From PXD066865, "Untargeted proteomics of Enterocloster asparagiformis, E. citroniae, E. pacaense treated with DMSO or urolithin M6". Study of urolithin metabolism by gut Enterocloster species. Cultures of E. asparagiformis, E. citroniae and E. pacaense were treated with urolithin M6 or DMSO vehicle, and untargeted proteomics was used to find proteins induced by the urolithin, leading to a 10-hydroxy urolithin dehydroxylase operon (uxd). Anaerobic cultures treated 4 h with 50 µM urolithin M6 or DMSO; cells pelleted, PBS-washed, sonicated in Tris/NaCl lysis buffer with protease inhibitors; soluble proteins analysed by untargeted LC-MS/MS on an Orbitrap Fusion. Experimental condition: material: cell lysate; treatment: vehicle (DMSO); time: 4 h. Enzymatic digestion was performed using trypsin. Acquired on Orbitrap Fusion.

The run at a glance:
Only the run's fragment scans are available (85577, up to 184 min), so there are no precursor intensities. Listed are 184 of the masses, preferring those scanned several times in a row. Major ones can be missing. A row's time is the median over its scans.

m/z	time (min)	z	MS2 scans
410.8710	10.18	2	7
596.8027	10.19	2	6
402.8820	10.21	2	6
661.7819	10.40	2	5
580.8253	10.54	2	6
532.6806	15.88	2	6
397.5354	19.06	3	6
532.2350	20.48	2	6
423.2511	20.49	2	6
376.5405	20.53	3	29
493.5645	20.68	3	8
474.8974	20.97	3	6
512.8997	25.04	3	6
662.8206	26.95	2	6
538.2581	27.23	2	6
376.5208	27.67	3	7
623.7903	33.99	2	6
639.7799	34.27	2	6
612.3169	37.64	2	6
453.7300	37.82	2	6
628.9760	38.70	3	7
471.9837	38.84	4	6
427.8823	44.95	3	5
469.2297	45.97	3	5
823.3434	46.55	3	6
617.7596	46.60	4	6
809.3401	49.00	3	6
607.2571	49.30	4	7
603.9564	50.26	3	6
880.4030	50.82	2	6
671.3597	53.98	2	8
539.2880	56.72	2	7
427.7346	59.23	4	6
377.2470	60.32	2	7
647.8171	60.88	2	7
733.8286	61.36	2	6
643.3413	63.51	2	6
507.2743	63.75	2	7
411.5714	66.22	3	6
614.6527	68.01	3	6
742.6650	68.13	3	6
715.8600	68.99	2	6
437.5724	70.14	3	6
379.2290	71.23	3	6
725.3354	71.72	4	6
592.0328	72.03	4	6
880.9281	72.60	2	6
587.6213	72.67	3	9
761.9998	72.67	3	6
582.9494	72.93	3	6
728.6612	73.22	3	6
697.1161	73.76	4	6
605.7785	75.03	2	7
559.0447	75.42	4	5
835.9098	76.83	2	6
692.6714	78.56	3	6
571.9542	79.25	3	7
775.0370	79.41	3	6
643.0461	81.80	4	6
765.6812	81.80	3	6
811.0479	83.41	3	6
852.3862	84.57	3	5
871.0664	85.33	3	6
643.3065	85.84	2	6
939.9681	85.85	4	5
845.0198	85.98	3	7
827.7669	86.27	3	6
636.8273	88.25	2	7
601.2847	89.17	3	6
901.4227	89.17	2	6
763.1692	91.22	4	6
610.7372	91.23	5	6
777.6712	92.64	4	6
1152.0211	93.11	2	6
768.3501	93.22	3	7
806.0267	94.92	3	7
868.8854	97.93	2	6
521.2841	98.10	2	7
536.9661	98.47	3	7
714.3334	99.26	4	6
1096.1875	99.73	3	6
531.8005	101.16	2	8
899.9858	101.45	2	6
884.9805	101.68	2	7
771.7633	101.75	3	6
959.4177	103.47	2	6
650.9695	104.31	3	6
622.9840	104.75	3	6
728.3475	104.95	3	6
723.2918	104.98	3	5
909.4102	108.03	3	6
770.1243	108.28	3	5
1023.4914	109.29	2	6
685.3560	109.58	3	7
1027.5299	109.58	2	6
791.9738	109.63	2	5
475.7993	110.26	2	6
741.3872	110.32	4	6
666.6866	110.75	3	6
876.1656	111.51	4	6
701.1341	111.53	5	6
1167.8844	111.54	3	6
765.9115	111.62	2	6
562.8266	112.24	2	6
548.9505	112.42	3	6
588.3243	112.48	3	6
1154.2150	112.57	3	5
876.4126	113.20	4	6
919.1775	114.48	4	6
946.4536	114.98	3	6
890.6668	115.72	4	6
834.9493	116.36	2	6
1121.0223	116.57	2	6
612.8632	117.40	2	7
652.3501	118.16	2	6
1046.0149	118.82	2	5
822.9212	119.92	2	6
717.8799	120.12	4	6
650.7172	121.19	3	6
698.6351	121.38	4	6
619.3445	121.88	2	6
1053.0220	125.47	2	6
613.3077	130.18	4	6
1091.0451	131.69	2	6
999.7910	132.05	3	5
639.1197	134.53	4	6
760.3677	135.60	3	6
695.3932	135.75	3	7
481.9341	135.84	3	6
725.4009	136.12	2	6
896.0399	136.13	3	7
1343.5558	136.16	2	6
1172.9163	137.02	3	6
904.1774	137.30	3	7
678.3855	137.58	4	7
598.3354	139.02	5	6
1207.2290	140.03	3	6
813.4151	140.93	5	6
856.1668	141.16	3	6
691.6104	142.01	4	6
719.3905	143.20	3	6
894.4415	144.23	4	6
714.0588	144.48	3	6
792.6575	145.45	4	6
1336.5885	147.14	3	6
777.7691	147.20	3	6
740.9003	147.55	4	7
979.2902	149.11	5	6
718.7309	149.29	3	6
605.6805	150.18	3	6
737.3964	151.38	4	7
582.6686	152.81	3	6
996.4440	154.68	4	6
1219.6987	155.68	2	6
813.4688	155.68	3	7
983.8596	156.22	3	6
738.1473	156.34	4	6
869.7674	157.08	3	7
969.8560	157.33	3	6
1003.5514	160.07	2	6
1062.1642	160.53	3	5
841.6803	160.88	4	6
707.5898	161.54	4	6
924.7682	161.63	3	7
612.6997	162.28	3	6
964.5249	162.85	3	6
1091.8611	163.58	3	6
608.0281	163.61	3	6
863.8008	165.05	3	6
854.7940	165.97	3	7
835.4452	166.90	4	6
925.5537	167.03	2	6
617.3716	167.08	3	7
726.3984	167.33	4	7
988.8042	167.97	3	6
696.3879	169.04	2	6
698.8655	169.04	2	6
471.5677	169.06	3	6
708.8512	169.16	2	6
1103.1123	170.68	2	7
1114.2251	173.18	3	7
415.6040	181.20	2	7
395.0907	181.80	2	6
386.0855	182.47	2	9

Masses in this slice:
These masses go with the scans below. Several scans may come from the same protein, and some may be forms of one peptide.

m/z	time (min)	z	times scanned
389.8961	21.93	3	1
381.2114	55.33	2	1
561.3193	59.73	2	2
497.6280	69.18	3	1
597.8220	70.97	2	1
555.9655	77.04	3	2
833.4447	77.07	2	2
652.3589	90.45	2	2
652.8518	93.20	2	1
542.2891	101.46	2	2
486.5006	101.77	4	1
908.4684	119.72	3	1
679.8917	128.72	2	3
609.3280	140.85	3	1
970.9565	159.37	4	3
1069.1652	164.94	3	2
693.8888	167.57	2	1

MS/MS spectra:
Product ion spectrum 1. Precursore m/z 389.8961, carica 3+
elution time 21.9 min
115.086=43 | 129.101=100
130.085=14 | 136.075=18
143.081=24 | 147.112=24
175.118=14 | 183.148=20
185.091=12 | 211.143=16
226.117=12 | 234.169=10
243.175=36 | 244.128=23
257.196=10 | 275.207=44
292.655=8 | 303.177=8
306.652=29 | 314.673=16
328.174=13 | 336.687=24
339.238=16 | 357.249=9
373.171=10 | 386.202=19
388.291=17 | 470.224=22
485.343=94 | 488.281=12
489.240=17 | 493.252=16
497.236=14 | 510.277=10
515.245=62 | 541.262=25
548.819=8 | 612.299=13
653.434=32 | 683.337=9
Peptide: AADKEPAPIKK, 0.99
From: YhcH/YjgK/YiaL family protein (WMQ36_26045, A0ABV1DDI9, Enterocloster hominis)
Ion assignments: 115.086 is a2 | 129.101 is y1-H2O | 130.085 is y1-NH3 | 143.081 is b2 | 147.112 is y1 | 183.148 is int. PI-CO | 185.091 is b4-NH3 2+ | 211.143 is int. PI | 243.175 is y4 2+ | 244.128 is int. DK | 257.196 is y2-H2O | 275.207 is y2 | 306.652 is b6 2+ | 339.238 is int. PIK | 373.171 is int. DKE | 386.202 is b4 | 388.291 is y3 | 470.224 is int. DKEP | 485.343 is y4 | 497.236 is b5-H2O | 515.245 is b5 | 548.819 is y10 2+ | 612.299 is b6 | 653.434 is y6 | 683.337 is b7

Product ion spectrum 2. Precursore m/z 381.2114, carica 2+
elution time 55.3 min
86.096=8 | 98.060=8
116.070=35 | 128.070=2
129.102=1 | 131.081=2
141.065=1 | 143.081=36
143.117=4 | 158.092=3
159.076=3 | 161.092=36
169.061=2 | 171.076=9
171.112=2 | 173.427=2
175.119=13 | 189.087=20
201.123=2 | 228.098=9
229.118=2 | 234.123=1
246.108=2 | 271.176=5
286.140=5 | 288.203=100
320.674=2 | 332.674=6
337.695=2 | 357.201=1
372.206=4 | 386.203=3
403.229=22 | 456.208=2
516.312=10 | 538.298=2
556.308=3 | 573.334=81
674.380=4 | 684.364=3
Peptide: STGLDLR, 0.99
From: Carbohydrate diacid regulator (ABID13_000391, A0A3E2V2S2, Enterocloster citroniae)
Ion assignments: 86.096 is L/I immonium | 131.081 is int. TG-CO | 141.065 is int. TG-H2O | 143.117 is int. GL-CO | 158.092 is y1-NH3 | 159.076 is int. TG | 161.092 is a2 | 171.076 is b2-H2O | 171.112 is int. GL | 175.119 is y1 | 189.087 is b2 | 201.123 is int. LD-CO | 228.098 is b3-H2O | 229.118 is int. LD | 246.108 is b3 | 271.176 is y2-NH3 | 286.140 is int. GLD | 288.203 is y2 | 337.695 is y6 2+ | 372.206 is precursor-H2O 2+ | 386.203 is y3-NH3 | 403.229 is y3 | 456.208 is b5-H2O | 516.312 is y4 | 556.308 is y5-NH3 | 573.334 is y5 | 674.380 is y6

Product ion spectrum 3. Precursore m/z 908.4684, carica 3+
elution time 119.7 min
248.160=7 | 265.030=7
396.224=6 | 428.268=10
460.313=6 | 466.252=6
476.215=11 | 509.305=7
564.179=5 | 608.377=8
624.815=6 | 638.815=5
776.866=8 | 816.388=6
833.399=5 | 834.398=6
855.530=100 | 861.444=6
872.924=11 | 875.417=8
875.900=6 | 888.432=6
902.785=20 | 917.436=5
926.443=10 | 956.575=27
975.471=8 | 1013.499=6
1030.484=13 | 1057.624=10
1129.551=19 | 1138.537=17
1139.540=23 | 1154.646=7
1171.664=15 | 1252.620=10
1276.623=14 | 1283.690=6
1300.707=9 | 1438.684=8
Peptide: TPYNPDKDVVFFENTTPGLQIVTK, 0.99
From: YhcH/YjgK/YiaL family protein (WMQ36_26045, A0ABV1DDI9, Enterocloster hominis)
Ion assignments: 248.160 is y2 | 396.224 is int. PGLQ | 428.268 is y8 2+ | 460.313 is y4 | 476.215 is b4 | 509.305 is int. PGLQI | 608.377 is int. PGLQIV | 638.815 is b11 2+ | 776.866 is b13 2+ | 816.388 is b7 | 855.530 is y8 | 875.417 is b15-H2O 2+ | 875.900 is b15-NH3 2+ | 902.785 is precursor-NH3 3+ | 956.575 is y9 | 1030.484 is b9 | 1057.624 is y10 | 1129.551 is b10 | 1154.646 is y11-NH3 | 1171.664 is y11 | 1276.623 is b11 | 1283.690 is y12-NH3 | 1300.707 is y12

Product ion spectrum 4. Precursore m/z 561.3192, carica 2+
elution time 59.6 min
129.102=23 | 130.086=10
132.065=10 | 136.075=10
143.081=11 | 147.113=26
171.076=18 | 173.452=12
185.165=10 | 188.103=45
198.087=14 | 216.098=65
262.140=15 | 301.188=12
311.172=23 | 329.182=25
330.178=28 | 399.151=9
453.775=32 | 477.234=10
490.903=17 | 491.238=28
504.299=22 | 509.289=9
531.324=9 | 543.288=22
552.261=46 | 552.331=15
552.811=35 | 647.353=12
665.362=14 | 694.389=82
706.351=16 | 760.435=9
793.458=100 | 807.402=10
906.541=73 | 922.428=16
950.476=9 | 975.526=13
Peptide: NTLVYRLDK, 0.99
From: Carbohydrate diacid regulator (ABID13_000391, A0A3E2V2S2, Enterocloster citroniae)
Ion assignments: 129.102 is y1-H2O | 130.086 is y1-NH3 | 136.075 is Y immonium | 147.113 is y1 | 188.103 is a2 | 198.087 is b2-H2O | 216.098 is b2 | 262.140 is y2 | 301.188 is a3 | 311.172 is b3-H2O | 329.182 is b3 | 453.775 is y7 2+ | 504.299 is y8 2+ | 531.324 is y4 | 552.811 is precursor-NH3 2+ | 694.389 is y5 | 793.458 is y6 | 906.541 is y7 | 975.526 is b8

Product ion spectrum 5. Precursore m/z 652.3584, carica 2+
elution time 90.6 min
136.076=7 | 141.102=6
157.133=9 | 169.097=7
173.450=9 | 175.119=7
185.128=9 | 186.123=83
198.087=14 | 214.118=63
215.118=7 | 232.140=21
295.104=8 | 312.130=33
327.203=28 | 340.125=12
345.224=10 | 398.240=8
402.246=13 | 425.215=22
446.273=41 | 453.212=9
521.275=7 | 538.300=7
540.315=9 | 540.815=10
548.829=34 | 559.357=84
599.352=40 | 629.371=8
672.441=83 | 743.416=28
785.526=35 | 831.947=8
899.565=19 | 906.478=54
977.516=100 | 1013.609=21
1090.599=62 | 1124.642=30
Peptide: NVIAYNNLGIGR, 0.99
From: Carbohydrate diacid regulator (ABID13_000391, A0A3E2V2S2, Enterocloster citroniae)
Ion assignments: 136.076 is Y immonium | 157.133 is int. IA-CO | 175.119 is y1 | 185.128 is int. IA | 186.123 is a2 | 214.118 is b2 | 232.140 is y2 | 327.203 is b3 | 345.224 is y3 | 398.240 is b4 | 402.246 is y4 | 629.371 is y6 | 743.416 is y7 | 906.478 is y8 | 977.516 is y9 | 1090.599 is y10

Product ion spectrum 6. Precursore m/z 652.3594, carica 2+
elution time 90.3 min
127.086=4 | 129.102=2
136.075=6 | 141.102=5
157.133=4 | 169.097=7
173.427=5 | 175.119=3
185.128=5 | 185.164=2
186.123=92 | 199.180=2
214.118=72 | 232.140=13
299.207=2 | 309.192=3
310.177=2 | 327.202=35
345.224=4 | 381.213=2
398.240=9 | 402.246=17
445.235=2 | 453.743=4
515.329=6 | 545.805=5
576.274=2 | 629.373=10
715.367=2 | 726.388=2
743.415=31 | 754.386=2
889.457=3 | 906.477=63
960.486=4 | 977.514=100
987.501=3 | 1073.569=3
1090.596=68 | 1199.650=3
Same precursor as scan 5 and at about the same time. Shared peaks include that scan's y2, y3, y4, y6, y7, y8, y9 and y10.
Peptide: NVIAYNNLGIGR, 0.99
From: Carbohydrate diacid regulator (ABID13_000391, A0A3E2V2S2, Enterocloster citroniae)
Ion assignments: 136.075 is Y immonium | 157.133 is int. IA-CO | 175.119 is y1 | 185.128 is int. IA | 186.123 is a2 | 214.118 is b2 | 232.140 is y2 | 299.207 is a3 | 309.192 is b3-H2O | 310.177 is b3-NH3 | 327.202 is b3 | 345.224 is y3 | 381.213 is b4-NH3 | 398.240 is b4 | 402.246 is y4 | 453.743 is y8 2+ | 515.329 is y5 | 545.805 is y10 2+ | 629.373 is y6 | 726.388 is y7-NH3 | 743.415 is y7 | 889.457 is y8-NH3 | 906.477 is y8 | 960.486 is y9-NH3 | 977.514 is y9 | 1073.569 is y10-NH3 | 1090.596 is y10

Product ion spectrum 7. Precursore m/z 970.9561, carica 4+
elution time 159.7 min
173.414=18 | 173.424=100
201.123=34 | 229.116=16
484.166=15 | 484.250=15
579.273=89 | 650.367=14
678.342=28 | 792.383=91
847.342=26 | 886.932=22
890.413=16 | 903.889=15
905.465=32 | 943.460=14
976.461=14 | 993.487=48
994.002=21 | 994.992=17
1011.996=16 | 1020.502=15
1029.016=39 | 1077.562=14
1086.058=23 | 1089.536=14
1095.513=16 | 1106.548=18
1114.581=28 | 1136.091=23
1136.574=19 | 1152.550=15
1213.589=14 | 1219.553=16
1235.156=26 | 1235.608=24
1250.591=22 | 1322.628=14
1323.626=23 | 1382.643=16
Peptide: EVFDGKSPDDFDEETLATINKFFENSLNVSETSR, 0.90
From: Carbohydrate diacid regulator (ABID13_000391, A0A3E2V2S2, Enterocloster citroniae)
Ion assignments: 201.123 is a2 | 229.116 is b2 | 579.273 is y5 | 678.342 is y6 | 792.383 is y7 | 847.342 is b15-H2O 2+ | 903.889 is b16-H2O 2+ | 905.465 is y8 | 993.487 is y17 2+ | 1020.502 is y18-NH3 2+ | 1029.016 is y18 2+ | 1089.536 is y10-NH3 | 1106.548 is y10 | 1136.091 is y20 2+ | 1235.608 is y11 | 1322.628 is y23 2+ | 1323.626 is b23 2+ | 1382.643 is y12

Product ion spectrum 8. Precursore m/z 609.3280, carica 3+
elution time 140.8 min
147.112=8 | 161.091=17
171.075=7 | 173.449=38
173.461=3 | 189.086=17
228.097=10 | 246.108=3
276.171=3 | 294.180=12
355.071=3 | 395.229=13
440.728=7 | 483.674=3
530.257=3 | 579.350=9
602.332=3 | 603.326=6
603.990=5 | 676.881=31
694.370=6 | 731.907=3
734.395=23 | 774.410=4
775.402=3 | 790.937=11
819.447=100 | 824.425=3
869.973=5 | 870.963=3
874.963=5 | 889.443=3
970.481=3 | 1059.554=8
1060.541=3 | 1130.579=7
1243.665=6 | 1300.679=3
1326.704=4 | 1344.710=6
Against scan 2, the neutral mass is about 1064.55 Da heavier. Shared peaks include scan 2's b2 and b3. Shifted by that mass, divided by the ion's charge: that scan's y6 2+ to 869.973 (y15 2+ here).
Peptide: STGLDLRIFEDAITFK, 0.99
From: Carbohydrate diacid regulator (ABID13_000391, A0A3E2V2S2, Enterocloster citroniae)
Ion assignments: 147.112 is y1 | 161.091 is a2 | 171.075 is b2-H2O | 189.086 is b2 | 228.097 is b3-H2O | 246.108 is b3 | 276.171 is y2-H2O | 294.180 is y2 | 395.229 is y3 | 579.350 is y5 | 603.326 is precursor-H2O 3+ | 676.881 is y11 2+ | 694.370 is y6 | 734.395 is y12 2+ | 790.937 is y13 2+ | 819.447 is y14 2+ | 869.973 is y15 2+ | 970.481 is y8

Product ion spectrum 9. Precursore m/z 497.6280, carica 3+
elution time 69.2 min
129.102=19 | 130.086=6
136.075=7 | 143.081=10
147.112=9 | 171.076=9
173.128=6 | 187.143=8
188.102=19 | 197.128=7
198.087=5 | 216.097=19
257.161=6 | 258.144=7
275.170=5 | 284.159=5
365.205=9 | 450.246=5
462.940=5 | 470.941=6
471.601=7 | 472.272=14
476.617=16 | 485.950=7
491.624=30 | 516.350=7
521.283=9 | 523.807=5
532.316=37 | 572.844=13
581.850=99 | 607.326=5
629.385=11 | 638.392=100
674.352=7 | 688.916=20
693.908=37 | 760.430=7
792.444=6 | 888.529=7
Against scan 4, the neutral mass is about 369.24 Da heavier. The peaks in common include that scan's b2 and y1. Shifted by that mass, divided by the ion's charge: scan 4's y7 2+ to 638.392 (y10 2+ here), y8 2+ to 688.916 (y11 2+ here).
Peptide: NTLVYRLDKLQK, 0.99
From: Carbohydrate diacid regulator (ABID13_000391, A0A3E2V2S2, Enterocloster citroniae)
Ion assignments: 129.102 is y1-H2O | 130.086 is y1-NH3 | 136.075 is Y immonium | 147.112 is y1 | 188.102 is a2 | 198.087 is b2-H2O | 216.097 is b2 | 257.161 is y2-H2O | 258.144 is y2-NH3 | 275.170 is y2 | 365.205 is b6-H2O 2+ | 491.624 is precursor-H2O 3+ | 516.350 is y4 | 523.807 is y8-NH3 2+ | 532.316 is y8 2+ | 572.844 is y9-H2O 2+ | 581.850 is y9 2+ | 629.385 is y10-H2O 2+ | 638.392 is y10 2+ | 688.916 is y11 2+

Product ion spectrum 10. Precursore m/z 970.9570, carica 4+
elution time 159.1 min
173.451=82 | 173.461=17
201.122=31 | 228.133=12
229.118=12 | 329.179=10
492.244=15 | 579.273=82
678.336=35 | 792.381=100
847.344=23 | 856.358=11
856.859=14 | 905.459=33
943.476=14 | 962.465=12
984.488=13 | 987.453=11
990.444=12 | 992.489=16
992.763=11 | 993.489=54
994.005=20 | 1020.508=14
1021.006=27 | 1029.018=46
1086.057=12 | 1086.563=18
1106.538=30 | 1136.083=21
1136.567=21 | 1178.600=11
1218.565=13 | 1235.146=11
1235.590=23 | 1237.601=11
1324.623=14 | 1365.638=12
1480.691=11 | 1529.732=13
The same precursor as scan 7. Shared peaks include that scan's y6, y7, y8, y10, y11, y17 2+, y18 2+ and y20 2+.
Peptide: EVFDGKSPDDFDEETLATINKFFENSLNVSETSR, 0.90
From: Carbohydrate diacid regulator (ABID13_000391, A0A3E2V2S2, Enterocloster citroniae)
Ion assignments: 201.122 is a2 | 228.133 is int. IN | 229.118 is b2 | 329.179 is int. TIN | 492.244 is y4 | 579.273 is y5 | 678.336 is y6 | 792.381 is y7 | 847.344 is b15-H2O 2+ | 856.358 is b15 2+ | 856.859 is b15 2+ isotope | 905.459 is y8 | 984.488 is y17-H2O 2+ | 992.489 is y9 | 993.489 is y17 2+ | 1020.508 is y18-NH3 2+ | 1021.006 is y18-NH3 2+ isotope | 1029.018 is y18 2+ | 1106.538 is y10 | 1136.083 is y20 2+ | 1218.565 is y11-NH3 | 1235.590 is y11 | 1365.638 is y12-NH3 | 1529.732 is y13

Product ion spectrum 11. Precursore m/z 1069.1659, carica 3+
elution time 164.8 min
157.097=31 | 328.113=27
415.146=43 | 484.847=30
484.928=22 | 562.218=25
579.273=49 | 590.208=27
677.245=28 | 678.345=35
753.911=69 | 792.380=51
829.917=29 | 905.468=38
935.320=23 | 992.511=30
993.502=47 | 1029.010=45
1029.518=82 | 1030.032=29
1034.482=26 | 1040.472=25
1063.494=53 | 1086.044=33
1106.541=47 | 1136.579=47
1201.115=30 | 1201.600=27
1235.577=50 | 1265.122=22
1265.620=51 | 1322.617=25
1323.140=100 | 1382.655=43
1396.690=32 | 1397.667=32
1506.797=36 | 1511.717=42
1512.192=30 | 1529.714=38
Compared with scan 7, the neutral mass is about 675.32 Da lighter. Recurring here: that scan's y6, y7, y8, y10, y12, y17 2+, y18 2+ and y23 2+.
Peptide: SPDDFDEETLATINKFFENSLNVSETSR, 0.99
From: Carbohydrate diacid regulator (ABID13_000391, A0A3E2V2S2, Enterocloster citroniae)
Ion assignments: 157.097 is a2 | 328.113 is int. PDD | 415.146 is b4 | 562.218 is b5 | 579.273 is y5 | 590.208 is int. PDDFD | 677.245 is b6 | 678.345 is y6 | 792.380 is y7 | 905.468 is y8 | 935.320 is b8 | 992.511 is y9 | 993.502 is y17 2+ | 1029.010 is y18 2+ | 1029.518 is y18 2+ isotope | 1063.494 is precursor-NH3 3+ | 1106.541 is y10 | 1235.577 is y11 | 1265.122 is y22 2+ | 1265.620 is y22 2+ isotope | 1322.617 is y23 2+ | 1382.655 is y12 | 1511.717 is y13-H2O | 1529.714 is y13

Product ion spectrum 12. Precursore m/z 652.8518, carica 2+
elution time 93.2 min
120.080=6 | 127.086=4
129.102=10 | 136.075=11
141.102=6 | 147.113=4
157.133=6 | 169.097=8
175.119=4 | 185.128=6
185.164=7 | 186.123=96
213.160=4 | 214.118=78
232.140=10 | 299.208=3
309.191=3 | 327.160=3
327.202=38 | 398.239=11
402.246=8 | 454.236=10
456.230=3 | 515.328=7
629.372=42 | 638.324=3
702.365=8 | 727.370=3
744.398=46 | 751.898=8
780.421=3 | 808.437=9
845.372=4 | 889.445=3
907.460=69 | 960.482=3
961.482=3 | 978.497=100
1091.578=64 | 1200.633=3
Compared with scan 6, this peptide measures about 0.98 Da heavier. Shared peaks include that scan's b2, b3, b4, y1, y2, y4, y5 and y6. Moved by the same mass, divided by the ion's charge: that scan's y7 to 744.398, y8 to 907.460, y8 2+ to 454.236, y9 to 978.497, y10 to 1091.578.
Peptide: NVIAYN[Deamidated]NLGIGR, 0.99
From: Carbohydrate diacid regulator (ABID13_000391, A0A3E2V2S2, Enterocloster citroniae)
Ion assignments: 136.075 is Y immonium | 157.133 is int. IA-CO | 175.119 is y1 | 185.128 is int. IA | 185.164 is int. VI-CO | 186.123 is a2 | 213.160 is int. VI | 214.118 is b2 | 232.140 is y2 | 299.208 is a3 | 309.191 is b3-H2O | 327.202 is b3 | 398.239 is b4 | 402.246 is y4 | 454.236 is y8 2+ | 515.328 is y5 | 629.372 is y6 | 727.370 is y7-NH3 | 744.398 is y7 | 907.460 is y8 | 960.482 is b9 | 961.482 is b9 isotope | 978.497 is y9 | 1091.578 is y10

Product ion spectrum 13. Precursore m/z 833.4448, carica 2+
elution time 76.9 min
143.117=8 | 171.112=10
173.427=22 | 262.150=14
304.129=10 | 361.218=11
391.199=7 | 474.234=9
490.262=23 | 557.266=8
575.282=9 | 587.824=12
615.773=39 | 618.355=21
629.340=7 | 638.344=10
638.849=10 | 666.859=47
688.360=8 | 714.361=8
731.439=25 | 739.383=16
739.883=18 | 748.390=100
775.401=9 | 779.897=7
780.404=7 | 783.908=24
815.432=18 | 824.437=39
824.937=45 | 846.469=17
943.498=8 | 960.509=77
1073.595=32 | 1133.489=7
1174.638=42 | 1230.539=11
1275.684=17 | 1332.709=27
Peptide: VAYGTTINDIKEVSR, 0.99
From: Carbohydrate diacid regulator (ABID13_000391, A0A3E2V2S2, Enterocloster citroniae)
Ion assignments: 143.117 is a2 | 171.112 is b2 | 262.150 is y2 | 361.218 is y3 | 391.199 is b4 | 474.234 is b5-H2O | 490.262 is y4 | 575.282 is b6-H2O | 587.824 is y10 2+ | 618.355 is y5 | 629.340 is y11-H2O 2+ | 638.344 is y11 2+ | 638.849 is y11 2+ isotope | 666.859 is y12 2+ | 688.360 is b7-H2O | 731.439 is y6 | 739.383 is y13-H2O 2+ | 739.883 is y13-NH3 2+ | 748.390 is y13 2+ | 775.401 is y14-NH3 2+ | 783.908 is y14 2+ | 824.437 is precursor-H2O 2+ | 824.937 is precursor-H2O 2+ isotope | 846.469 is y7 | 960.509 is y8 | 1073.595 is y9 | 1174.638 is y10 | 1275.684 is y11 | 1332.709 is y12

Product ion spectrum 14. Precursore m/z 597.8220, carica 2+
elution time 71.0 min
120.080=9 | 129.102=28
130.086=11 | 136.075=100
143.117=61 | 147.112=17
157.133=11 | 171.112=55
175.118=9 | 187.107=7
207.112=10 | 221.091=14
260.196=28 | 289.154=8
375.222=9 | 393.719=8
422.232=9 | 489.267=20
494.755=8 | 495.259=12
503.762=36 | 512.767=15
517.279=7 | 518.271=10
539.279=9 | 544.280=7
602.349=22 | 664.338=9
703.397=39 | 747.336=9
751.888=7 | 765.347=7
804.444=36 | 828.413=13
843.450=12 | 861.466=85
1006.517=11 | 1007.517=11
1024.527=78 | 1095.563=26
Against scan 13, the neutral mass is about 471.25 Da lighter. The peaks in common include scan 13's b2. Shifted by that mass: that scan's y5 to 147.112 (y1 here), y6 to 260.196 (y2 here), y7 to 375.222 (y3 here), y8 to 489.267 (y4 here), y9 to 602.349 (y5 here).
Peptide: VAYGTTINDIK, 0.99
From: Carbohydrate diacid regulator (ABID13_000391, A0A3E2V2S2, Enterocloster citroniae)
Ion assignments: 129.102 is y1-H2O | 130.086 is y1-NH3 | 136.075 is Y immonium | 143.117 is a2 | 147.112 is y1 | 171.112 is b2 | 221.091 is int. YG | 260.196 is y2 | 375.222 is y3 | 393.719 is y7-H2O 2+ | 422.232 is y8-H2O 2+ | 489.267 is y4 | 503.762 is y9-H2O 2+ | 512.767 is y9 2+ | 539.279 is y10-H2O 2+ | 602.349 is y5 | 703.397 is y6 | 804.444 is y7 | 843.450 is y8-H2O | 861.466 is y8 | 1006.517 is y9-H2O | 1007.517 is y9-H2O isotope | 1024.527 is y9 | 1095.563 is y10

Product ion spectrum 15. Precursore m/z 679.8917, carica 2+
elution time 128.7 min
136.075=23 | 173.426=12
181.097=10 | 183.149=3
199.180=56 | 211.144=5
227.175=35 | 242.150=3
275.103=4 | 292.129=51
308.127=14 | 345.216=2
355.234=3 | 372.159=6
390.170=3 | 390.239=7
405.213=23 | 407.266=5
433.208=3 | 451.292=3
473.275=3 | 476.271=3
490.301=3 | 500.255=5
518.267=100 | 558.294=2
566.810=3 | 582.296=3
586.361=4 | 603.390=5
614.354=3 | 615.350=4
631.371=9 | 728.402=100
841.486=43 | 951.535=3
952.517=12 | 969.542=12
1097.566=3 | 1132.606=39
Peptide: LIYQLPIPLC[+58.0055]K, 0.90
From: Carbohydrate diacid regulator (ABID13_000391, A0A3E2V2S2, Enterocloster citroniae)
Ion assignments: 136.075 is Y immonium | 183.149 is int. LP-CO | 199.180 is a2 | 211.144 is int. LP | 227.175 is b2 | 242.150 is int. QL | 292.129 is int. YQ | 308.127 is y2 | 372.159 is int. PLC[+58.0055] | 390.239 is b3 | 405.213 is int. IYQ | 500.255 is y4-H2O | 518.267 is y4 | 558.294 is y9-NH3 2+ | 566.810 is y9 2+ | 582.296 is int. PIPLC[+58.0055] | 614.354 is b5-NH3 | 728.402 is y6 | 841.486 is y7 | 952.517 is y8-NH3 | 969.542 is y8 | 1132.606 is y9

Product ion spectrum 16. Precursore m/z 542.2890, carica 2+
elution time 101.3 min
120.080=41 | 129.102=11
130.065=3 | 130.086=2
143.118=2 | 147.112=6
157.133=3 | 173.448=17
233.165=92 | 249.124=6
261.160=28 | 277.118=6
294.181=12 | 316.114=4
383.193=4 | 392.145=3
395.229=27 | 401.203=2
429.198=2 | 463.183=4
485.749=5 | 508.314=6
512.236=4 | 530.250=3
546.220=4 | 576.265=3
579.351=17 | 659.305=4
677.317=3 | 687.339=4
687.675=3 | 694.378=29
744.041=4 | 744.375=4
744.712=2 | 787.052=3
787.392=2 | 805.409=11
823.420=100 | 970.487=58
Compared with scan 8, the neutral mass is about 742.40 Da lighter. Shared peaks include that scan's y1, y2, y3, y5, y6 and y8.
Peptide: IFEDAITFK, 0.99
From: Carbohydrate diacid regulator (ABID13_000391, A0A3E2V2S2, Enterocloster citroniae)
Ion assignments: 120.080 is F immonium | 129.102 is y1-H2O | 130.086 is y1-NH3 | 147.112 is y1 | 233.165 is a2 | 249.124 is int. TF | 261.160 is b2 | 277.118 is int. FE | 294.181 is y2 | 316.114 is int. EDA | 392.145 is int. FED | 395.229 is y3 | 401.203 is int. DAIT | 429.198 is int. EDAI | 463.183 is int. FEDA | 485.749 is y8 2+ | 508.314 is y4 | 576.265 is b5 | 579.351 is y5 | 694.378 is y6 | 805.409 is y7-H2O | 823.420 is y7 | 970.487 is y8

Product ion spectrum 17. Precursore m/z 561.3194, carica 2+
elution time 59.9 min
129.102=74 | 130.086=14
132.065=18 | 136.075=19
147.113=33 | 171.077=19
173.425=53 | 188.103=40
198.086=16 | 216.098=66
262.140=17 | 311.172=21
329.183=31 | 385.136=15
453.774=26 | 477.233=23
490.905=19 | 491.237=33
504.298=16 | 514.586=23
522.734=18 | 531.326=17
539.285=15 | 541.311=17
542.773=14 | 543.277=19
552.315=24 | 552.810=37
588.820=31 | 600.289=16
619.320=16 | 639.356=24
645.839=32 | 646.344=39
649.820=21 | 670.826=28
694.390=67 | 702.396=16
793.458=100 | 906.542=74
The same precursor as scan 4 and at about the same time. The peaks in common include scan 4's y1, y2, y4, y5, y6, y7, y7 2+ and y8 2+.
Peptide: NTLVYRLDK, 0.99
From: Carbohydrate diacid regulator (ABID13_000391, A0A3E2V2S2, Enterocloster citroniae)
Ion assignments: 129.102 is y1-H2O | 130.086 is y1-NH3 | 136.075 is Y immonium | 147.113 is y1 | 188.103 is a2 | 198.086 is b2-H2O | 216.098 is b2 | 262.140 is y2 | 311.172 is b3-H2O | 329.183 is b3 | 453.774 is y7 2+ | 504.298 is y8 2+ | 531.326 is y4 | 552.315 is precursor-H2O 2+ | 552.810 is precursor-NH3 2+ | 694.390 is y5 | 793.458 is y6 | 906.542 is y7

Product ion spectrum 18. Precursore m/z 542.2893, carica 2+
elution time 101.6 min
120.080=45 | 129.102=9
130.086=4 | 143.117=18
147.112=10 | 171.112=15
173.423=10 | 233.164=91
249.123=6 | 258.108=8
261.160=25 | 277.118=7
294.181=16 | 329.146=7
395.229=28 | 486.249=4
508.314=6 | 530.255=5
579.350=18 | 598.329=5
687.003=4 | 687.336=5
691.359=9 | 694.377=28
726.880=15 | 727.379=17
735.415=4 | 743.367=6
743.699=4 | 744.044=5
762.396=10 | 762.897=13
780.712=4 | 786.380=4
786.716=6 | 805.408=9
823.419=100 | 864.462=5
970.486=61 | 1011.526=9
The same precursor as scan 16 and at about the same time. Shared peaks include scan 16's y1, y2, y3, y4, y5, y6, y7 and y8.
Peptide: IFEDAITFK, 0.99
From: Carbohydrate diacid regulator (ABID13_000391, A0A3E2V2S2, Enterocloster citroniae)
Ion assignments: 120.080 is F immonium | 129.102 is y1-H2O | 130.086 is y1-NH3 | 147.112 is y1 | 233.164 is a2 | 249.123 is int. TF | 261.160 is b2 | 277.118 is int. FE | 294.181 is y2 | 395.229 is y3 | 508.314 is y4 | 579.350 is y5 | 694.377 is y6 | 805.408 is y7-H2O | 823.419 is y7 | 970.486 is y8

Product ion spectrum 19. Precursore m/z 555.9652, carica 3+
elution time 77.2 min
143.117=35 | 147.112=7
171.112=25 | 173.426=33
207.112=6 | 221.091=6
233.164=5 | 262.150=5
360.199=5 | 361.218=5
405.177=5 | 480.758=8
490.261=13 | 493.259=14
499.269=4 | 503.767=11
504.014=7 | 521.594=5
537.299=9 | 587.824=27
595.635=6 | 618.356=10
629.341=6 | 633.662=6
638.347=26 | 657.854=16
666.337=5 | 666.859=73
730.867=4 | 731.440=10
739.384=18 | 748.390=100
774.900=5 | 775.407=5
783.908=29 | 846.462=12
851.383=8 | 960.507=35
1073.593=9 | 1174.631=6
Same neutral mass as scan 13, at another charge and at about the same time. Recurring here: that scan's y8, y9, y10, y10 2+, y11 2+, y12 2+, y13 2+ and y14 2+.
Peptide: VAYGTTINDIKEVSR, 0.99
From: Carbohydrate diacid regulator (ABID13_000391, A0A3E2V2S2, Enterocloster citroniae)
Ion assignments: 143.117 is a2 | 171.112 is b2 | 221.091 is int. YG | 262.150 is y2 | 361.218 is y3 | 480.758 is y8 2+ | 490.261 is y4 | 537.299 is y9 2+ | 587.824 is y10 2+ | 618.356 is y5 | 629.341 is y11-H2O 2+ | 638.347 is y11 2+ | 657.854 is y12-H2O 2+ | 666.859 is y12 2+ | 731.440 is y6 | 739.384 is y13-H2O 2+ | 748.390 is y13 2+ | 774.900 is y14-H2O 2+ | 775.407 is y14-H2O 2+ isotope | 783.908 is y14 2+ | 846.462 is y7 | 960.507 is y8 | 1073.593 is y9 | 1174.631 is y10

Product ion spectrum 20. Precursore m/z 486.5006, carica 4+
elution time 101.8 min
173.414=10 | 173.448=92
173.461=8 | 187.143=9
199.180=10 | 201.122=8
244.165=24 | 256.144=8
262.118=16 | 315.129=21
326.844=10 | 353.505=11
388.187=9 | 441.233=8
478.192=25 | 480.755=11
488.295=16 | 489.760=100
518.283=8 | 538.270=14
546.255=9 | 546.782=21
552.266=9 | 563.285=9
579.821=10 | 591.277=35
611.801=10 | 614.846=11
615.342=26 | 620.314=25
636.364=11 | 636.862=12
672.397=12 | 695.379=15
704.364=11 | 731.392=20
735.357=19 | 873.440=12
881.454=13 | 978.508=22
Peptide: ADQYLIFNPWDAHKPK, 0.99
From: YhcH/YjgK/YiaL family protein (WMQ36_26045, A0ABV1DDI9, Enterocloster hominis)
Ion assignments: 244.165 is y2 | 262.118 is int. FN | 315.129 is b3 | 326.844 is y8 3+ | 441.233 is y7 2+ | 478.192 is b4 | 480.755 is y8-H2O 2+ | 489.760 is y8 2+ | 538.270 is y9-NH3 2+ | 546.782 is y9 2+ | 563.285 is a5 | 591.277 is b5 | 611.801 is y10-NH3 2+ | 620.314 is y10 2+ | 695.379 is y6 | 704.364 is b6 | 735.357 is int. PWDAHK | 881.454 is y7 | 978.508 is y8

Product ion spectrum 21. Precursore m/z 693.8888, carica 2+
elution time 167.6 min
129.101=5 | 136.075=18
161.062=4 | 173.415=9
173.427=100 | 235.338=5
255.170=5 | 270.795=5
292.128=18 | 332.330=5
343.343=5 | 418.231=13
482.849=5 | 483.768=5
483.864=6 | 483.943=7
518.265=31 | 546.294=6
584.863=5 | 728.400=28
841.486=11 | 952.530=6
Peptide: [+27.9949]-LIYQLPIPLC[+58.0055]K, 0.40; something else, 0.60
From: Carbohydrate diacid regulator (ABID13_000391, A0A3E2V2S2, Enterocloster citroniae), if the peptide is right
Ion assignments: 129.101 is y1-H2O | 136.075 is Y immonium | 255.170 is b2 | 418.231 is b3 | 518.265 is y4 | 546.294 is b4 | 728.400 is y6 | 841.486 is y7

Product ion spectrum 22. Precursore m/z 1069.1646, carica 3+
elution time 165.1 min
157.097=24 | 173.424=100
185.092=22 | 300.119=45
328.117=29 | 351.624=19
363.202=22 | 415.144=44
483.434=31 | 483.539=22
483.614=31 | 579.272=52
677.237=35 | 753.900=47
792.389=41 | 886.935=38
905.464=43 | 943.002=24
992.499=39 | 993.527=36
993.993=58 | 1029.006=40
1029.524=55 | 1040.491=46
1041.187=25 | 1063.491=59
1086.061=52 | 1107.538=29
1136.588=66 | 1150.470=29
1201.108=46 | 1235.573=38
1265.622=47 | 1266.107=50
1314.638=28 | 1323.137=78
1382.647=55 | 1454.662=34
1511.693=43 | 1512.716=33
Same precursor as scan 11 and at about the same time. Shared peaks include scan 11's b6, y5, y7, y8, y9, y11, y12 and y18 2+.
Peptide: SPDDFDEETLATINKFFENSLNVSETSR, 0.90
From: Carbohydrate diacid regulator (ABID13_000391, A0A3E2V2S2, Enterocloster citroniae)
Ion assignments: 157.097 is a2 | 185.092 is b2 | 300.119 is b3 | 363.202 is y3 | 415.144 is b4 | 579.272 is y5 | 677.237 is b6 | 792.389 is y7 | 905.464 is y8 | 992.499 is y9 | 1029.006 is y18 2+ | 1063.491 is precursor-NH3 3+ | 1235.573 is y11 | 1382.647 is y12 | 1511.693 is y13-H2O

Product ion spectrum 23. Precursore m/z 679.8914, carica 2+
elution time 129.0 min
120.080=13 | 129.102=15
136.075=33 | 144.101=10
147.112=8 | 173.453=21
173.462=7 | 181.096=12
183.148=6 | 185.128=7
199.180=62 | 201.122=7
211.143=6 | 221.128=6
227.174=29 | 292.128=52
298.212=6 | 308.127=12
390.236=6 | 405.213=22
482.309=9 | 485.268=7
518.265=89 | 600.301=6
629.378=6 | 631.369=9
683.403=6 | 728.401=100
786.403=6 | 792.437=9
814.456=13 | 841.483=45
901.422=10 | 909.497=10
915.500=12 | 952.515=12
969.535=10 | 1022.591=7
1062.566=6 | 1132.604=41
The same precursor as scan 15 and at about the same time. Shared peaks include that scan's b2, b3, y2, y4, y6, y7, y8 and y9.
Peptide: LIYQLPIPLC[+58.0055]K, 0.90
From: Carbohydrate diacid regulator (ABID13_000391, A0A3E2V2S2, Enterocloster citroniae)
Ion assignments: 129.102 is y1-H2O | 136.075 is Y immonium | 147.112 is y1 | 183.148 is int. LP-CO | 199.180 is a2 | 211.143 is int. LP | 227.174 is b2 | 292.128 is int. YQ | 308.127 is y2 | 390.236 is b3 | 405.213 is int. IYQ | 485.268 is y8 2+ | 518.265 is y4 | 631.369 is b5 | 728.401 is y6 | 841.483 is y7 | 952.515 is y8-NH3 | 969.535 is y8 | 1132.604 is y9

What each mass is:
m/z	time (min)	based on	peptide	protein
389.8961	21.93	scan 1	AADKEPAPIKK	YhcH/YjgK/YiaL family protein (A0ABV1DDI9)
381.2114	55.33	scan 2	STGLDLR	Carbohydrate diacid regulator (A0A3E2V2S2)
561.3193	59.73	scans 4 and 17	NTLVYRLDK	Carbohydrate diacid regulator (A0A3E2V2S2)
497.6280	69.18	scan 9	NTLVYRLDKLQK	Carbohydrate diacid regulator (A0A3E2V2S2)
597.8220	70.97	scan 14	VAYGTTINDIK	Carbohydrate diacid regulator (A0A3E2V2S2)
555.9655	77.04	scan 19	VAYGTTINDIKEVSR	Carbohydrate diacid regulator (A0A3E2V2S2)
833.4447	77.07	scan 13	VAYGTTINDIKEVSR	Carbohydrate diacid regulator (A0A3E2V2S2)
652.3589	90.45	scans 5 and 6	NVIAYNNLGIGR	Carbohydrate diacid regulator (A0A3E2V2S2)
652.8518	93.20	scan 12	NVIAYN[Deamidated]NLGIGR	Carbohydrate diacid regulator (A0A3E2V2S2)
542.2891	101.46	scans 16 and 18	IFEDAITFK	Carbohydrate diacid regulator (A0A3E2V2S2)
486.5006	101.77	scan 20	ADQYLIFNPWDAHKPK	YhcH/YjgK/YiaL family protein (A0ABV1DDI9)
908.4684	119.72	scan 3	TPYNPDKDVVFFENTTPGLQIVTK	YhcH/YjgK/YiaL family protein (A0ABV1DDI9)
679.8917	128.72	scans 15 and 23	LIYQLPIPLC[+58.0055]K	Carbohydrate diacid regulator (A0A3E2V2S2)
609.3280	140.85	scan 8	STGLDLRIFEDAITFK	Carbohydrate diacid regulator (A0A3E2V2S2)
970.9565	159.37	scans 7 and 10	EVFDGKSPDDFDEETLATINKFFENSLNVSETSR	Carbohydrate diacid regulator (A0A3E2V2S2)
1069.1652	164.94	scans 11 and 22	SPDDFDEETLATINKFFENSLNVSETSR	Carbohydrate diacid regulator (A0A3E2V2S2)
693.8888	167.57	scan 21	[+27.9949]-LIYQLPIPLC[+58.0055]K (only a guess)	Carbohydrate diacid regulator (A0A3E2V2S2), if the peptide is right

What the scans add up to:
- Scans 1, 3 and 20: 3 peptides of YhcH/YjgK/YiaL family protein (WMQ36_26045, A0ABV1DDI9, Enterocloster hominis). These scans cover residues 96-146 of its 154 residues.
- Scans 2, 4, 5, 6, 7, 8, 9, 10, 11, 12, 13, 14, 15, 16, 17, 18, 19, 22 and 23: 11 peptides of Carbohydrate diacid regulator (ABID13_000391, A0A3E2V2S2, Enterocloster citroniae). These scans cover residues 217-231, 251-273, 278-311 and 318-345 of its 362 residues. Scan 21 may belong here too.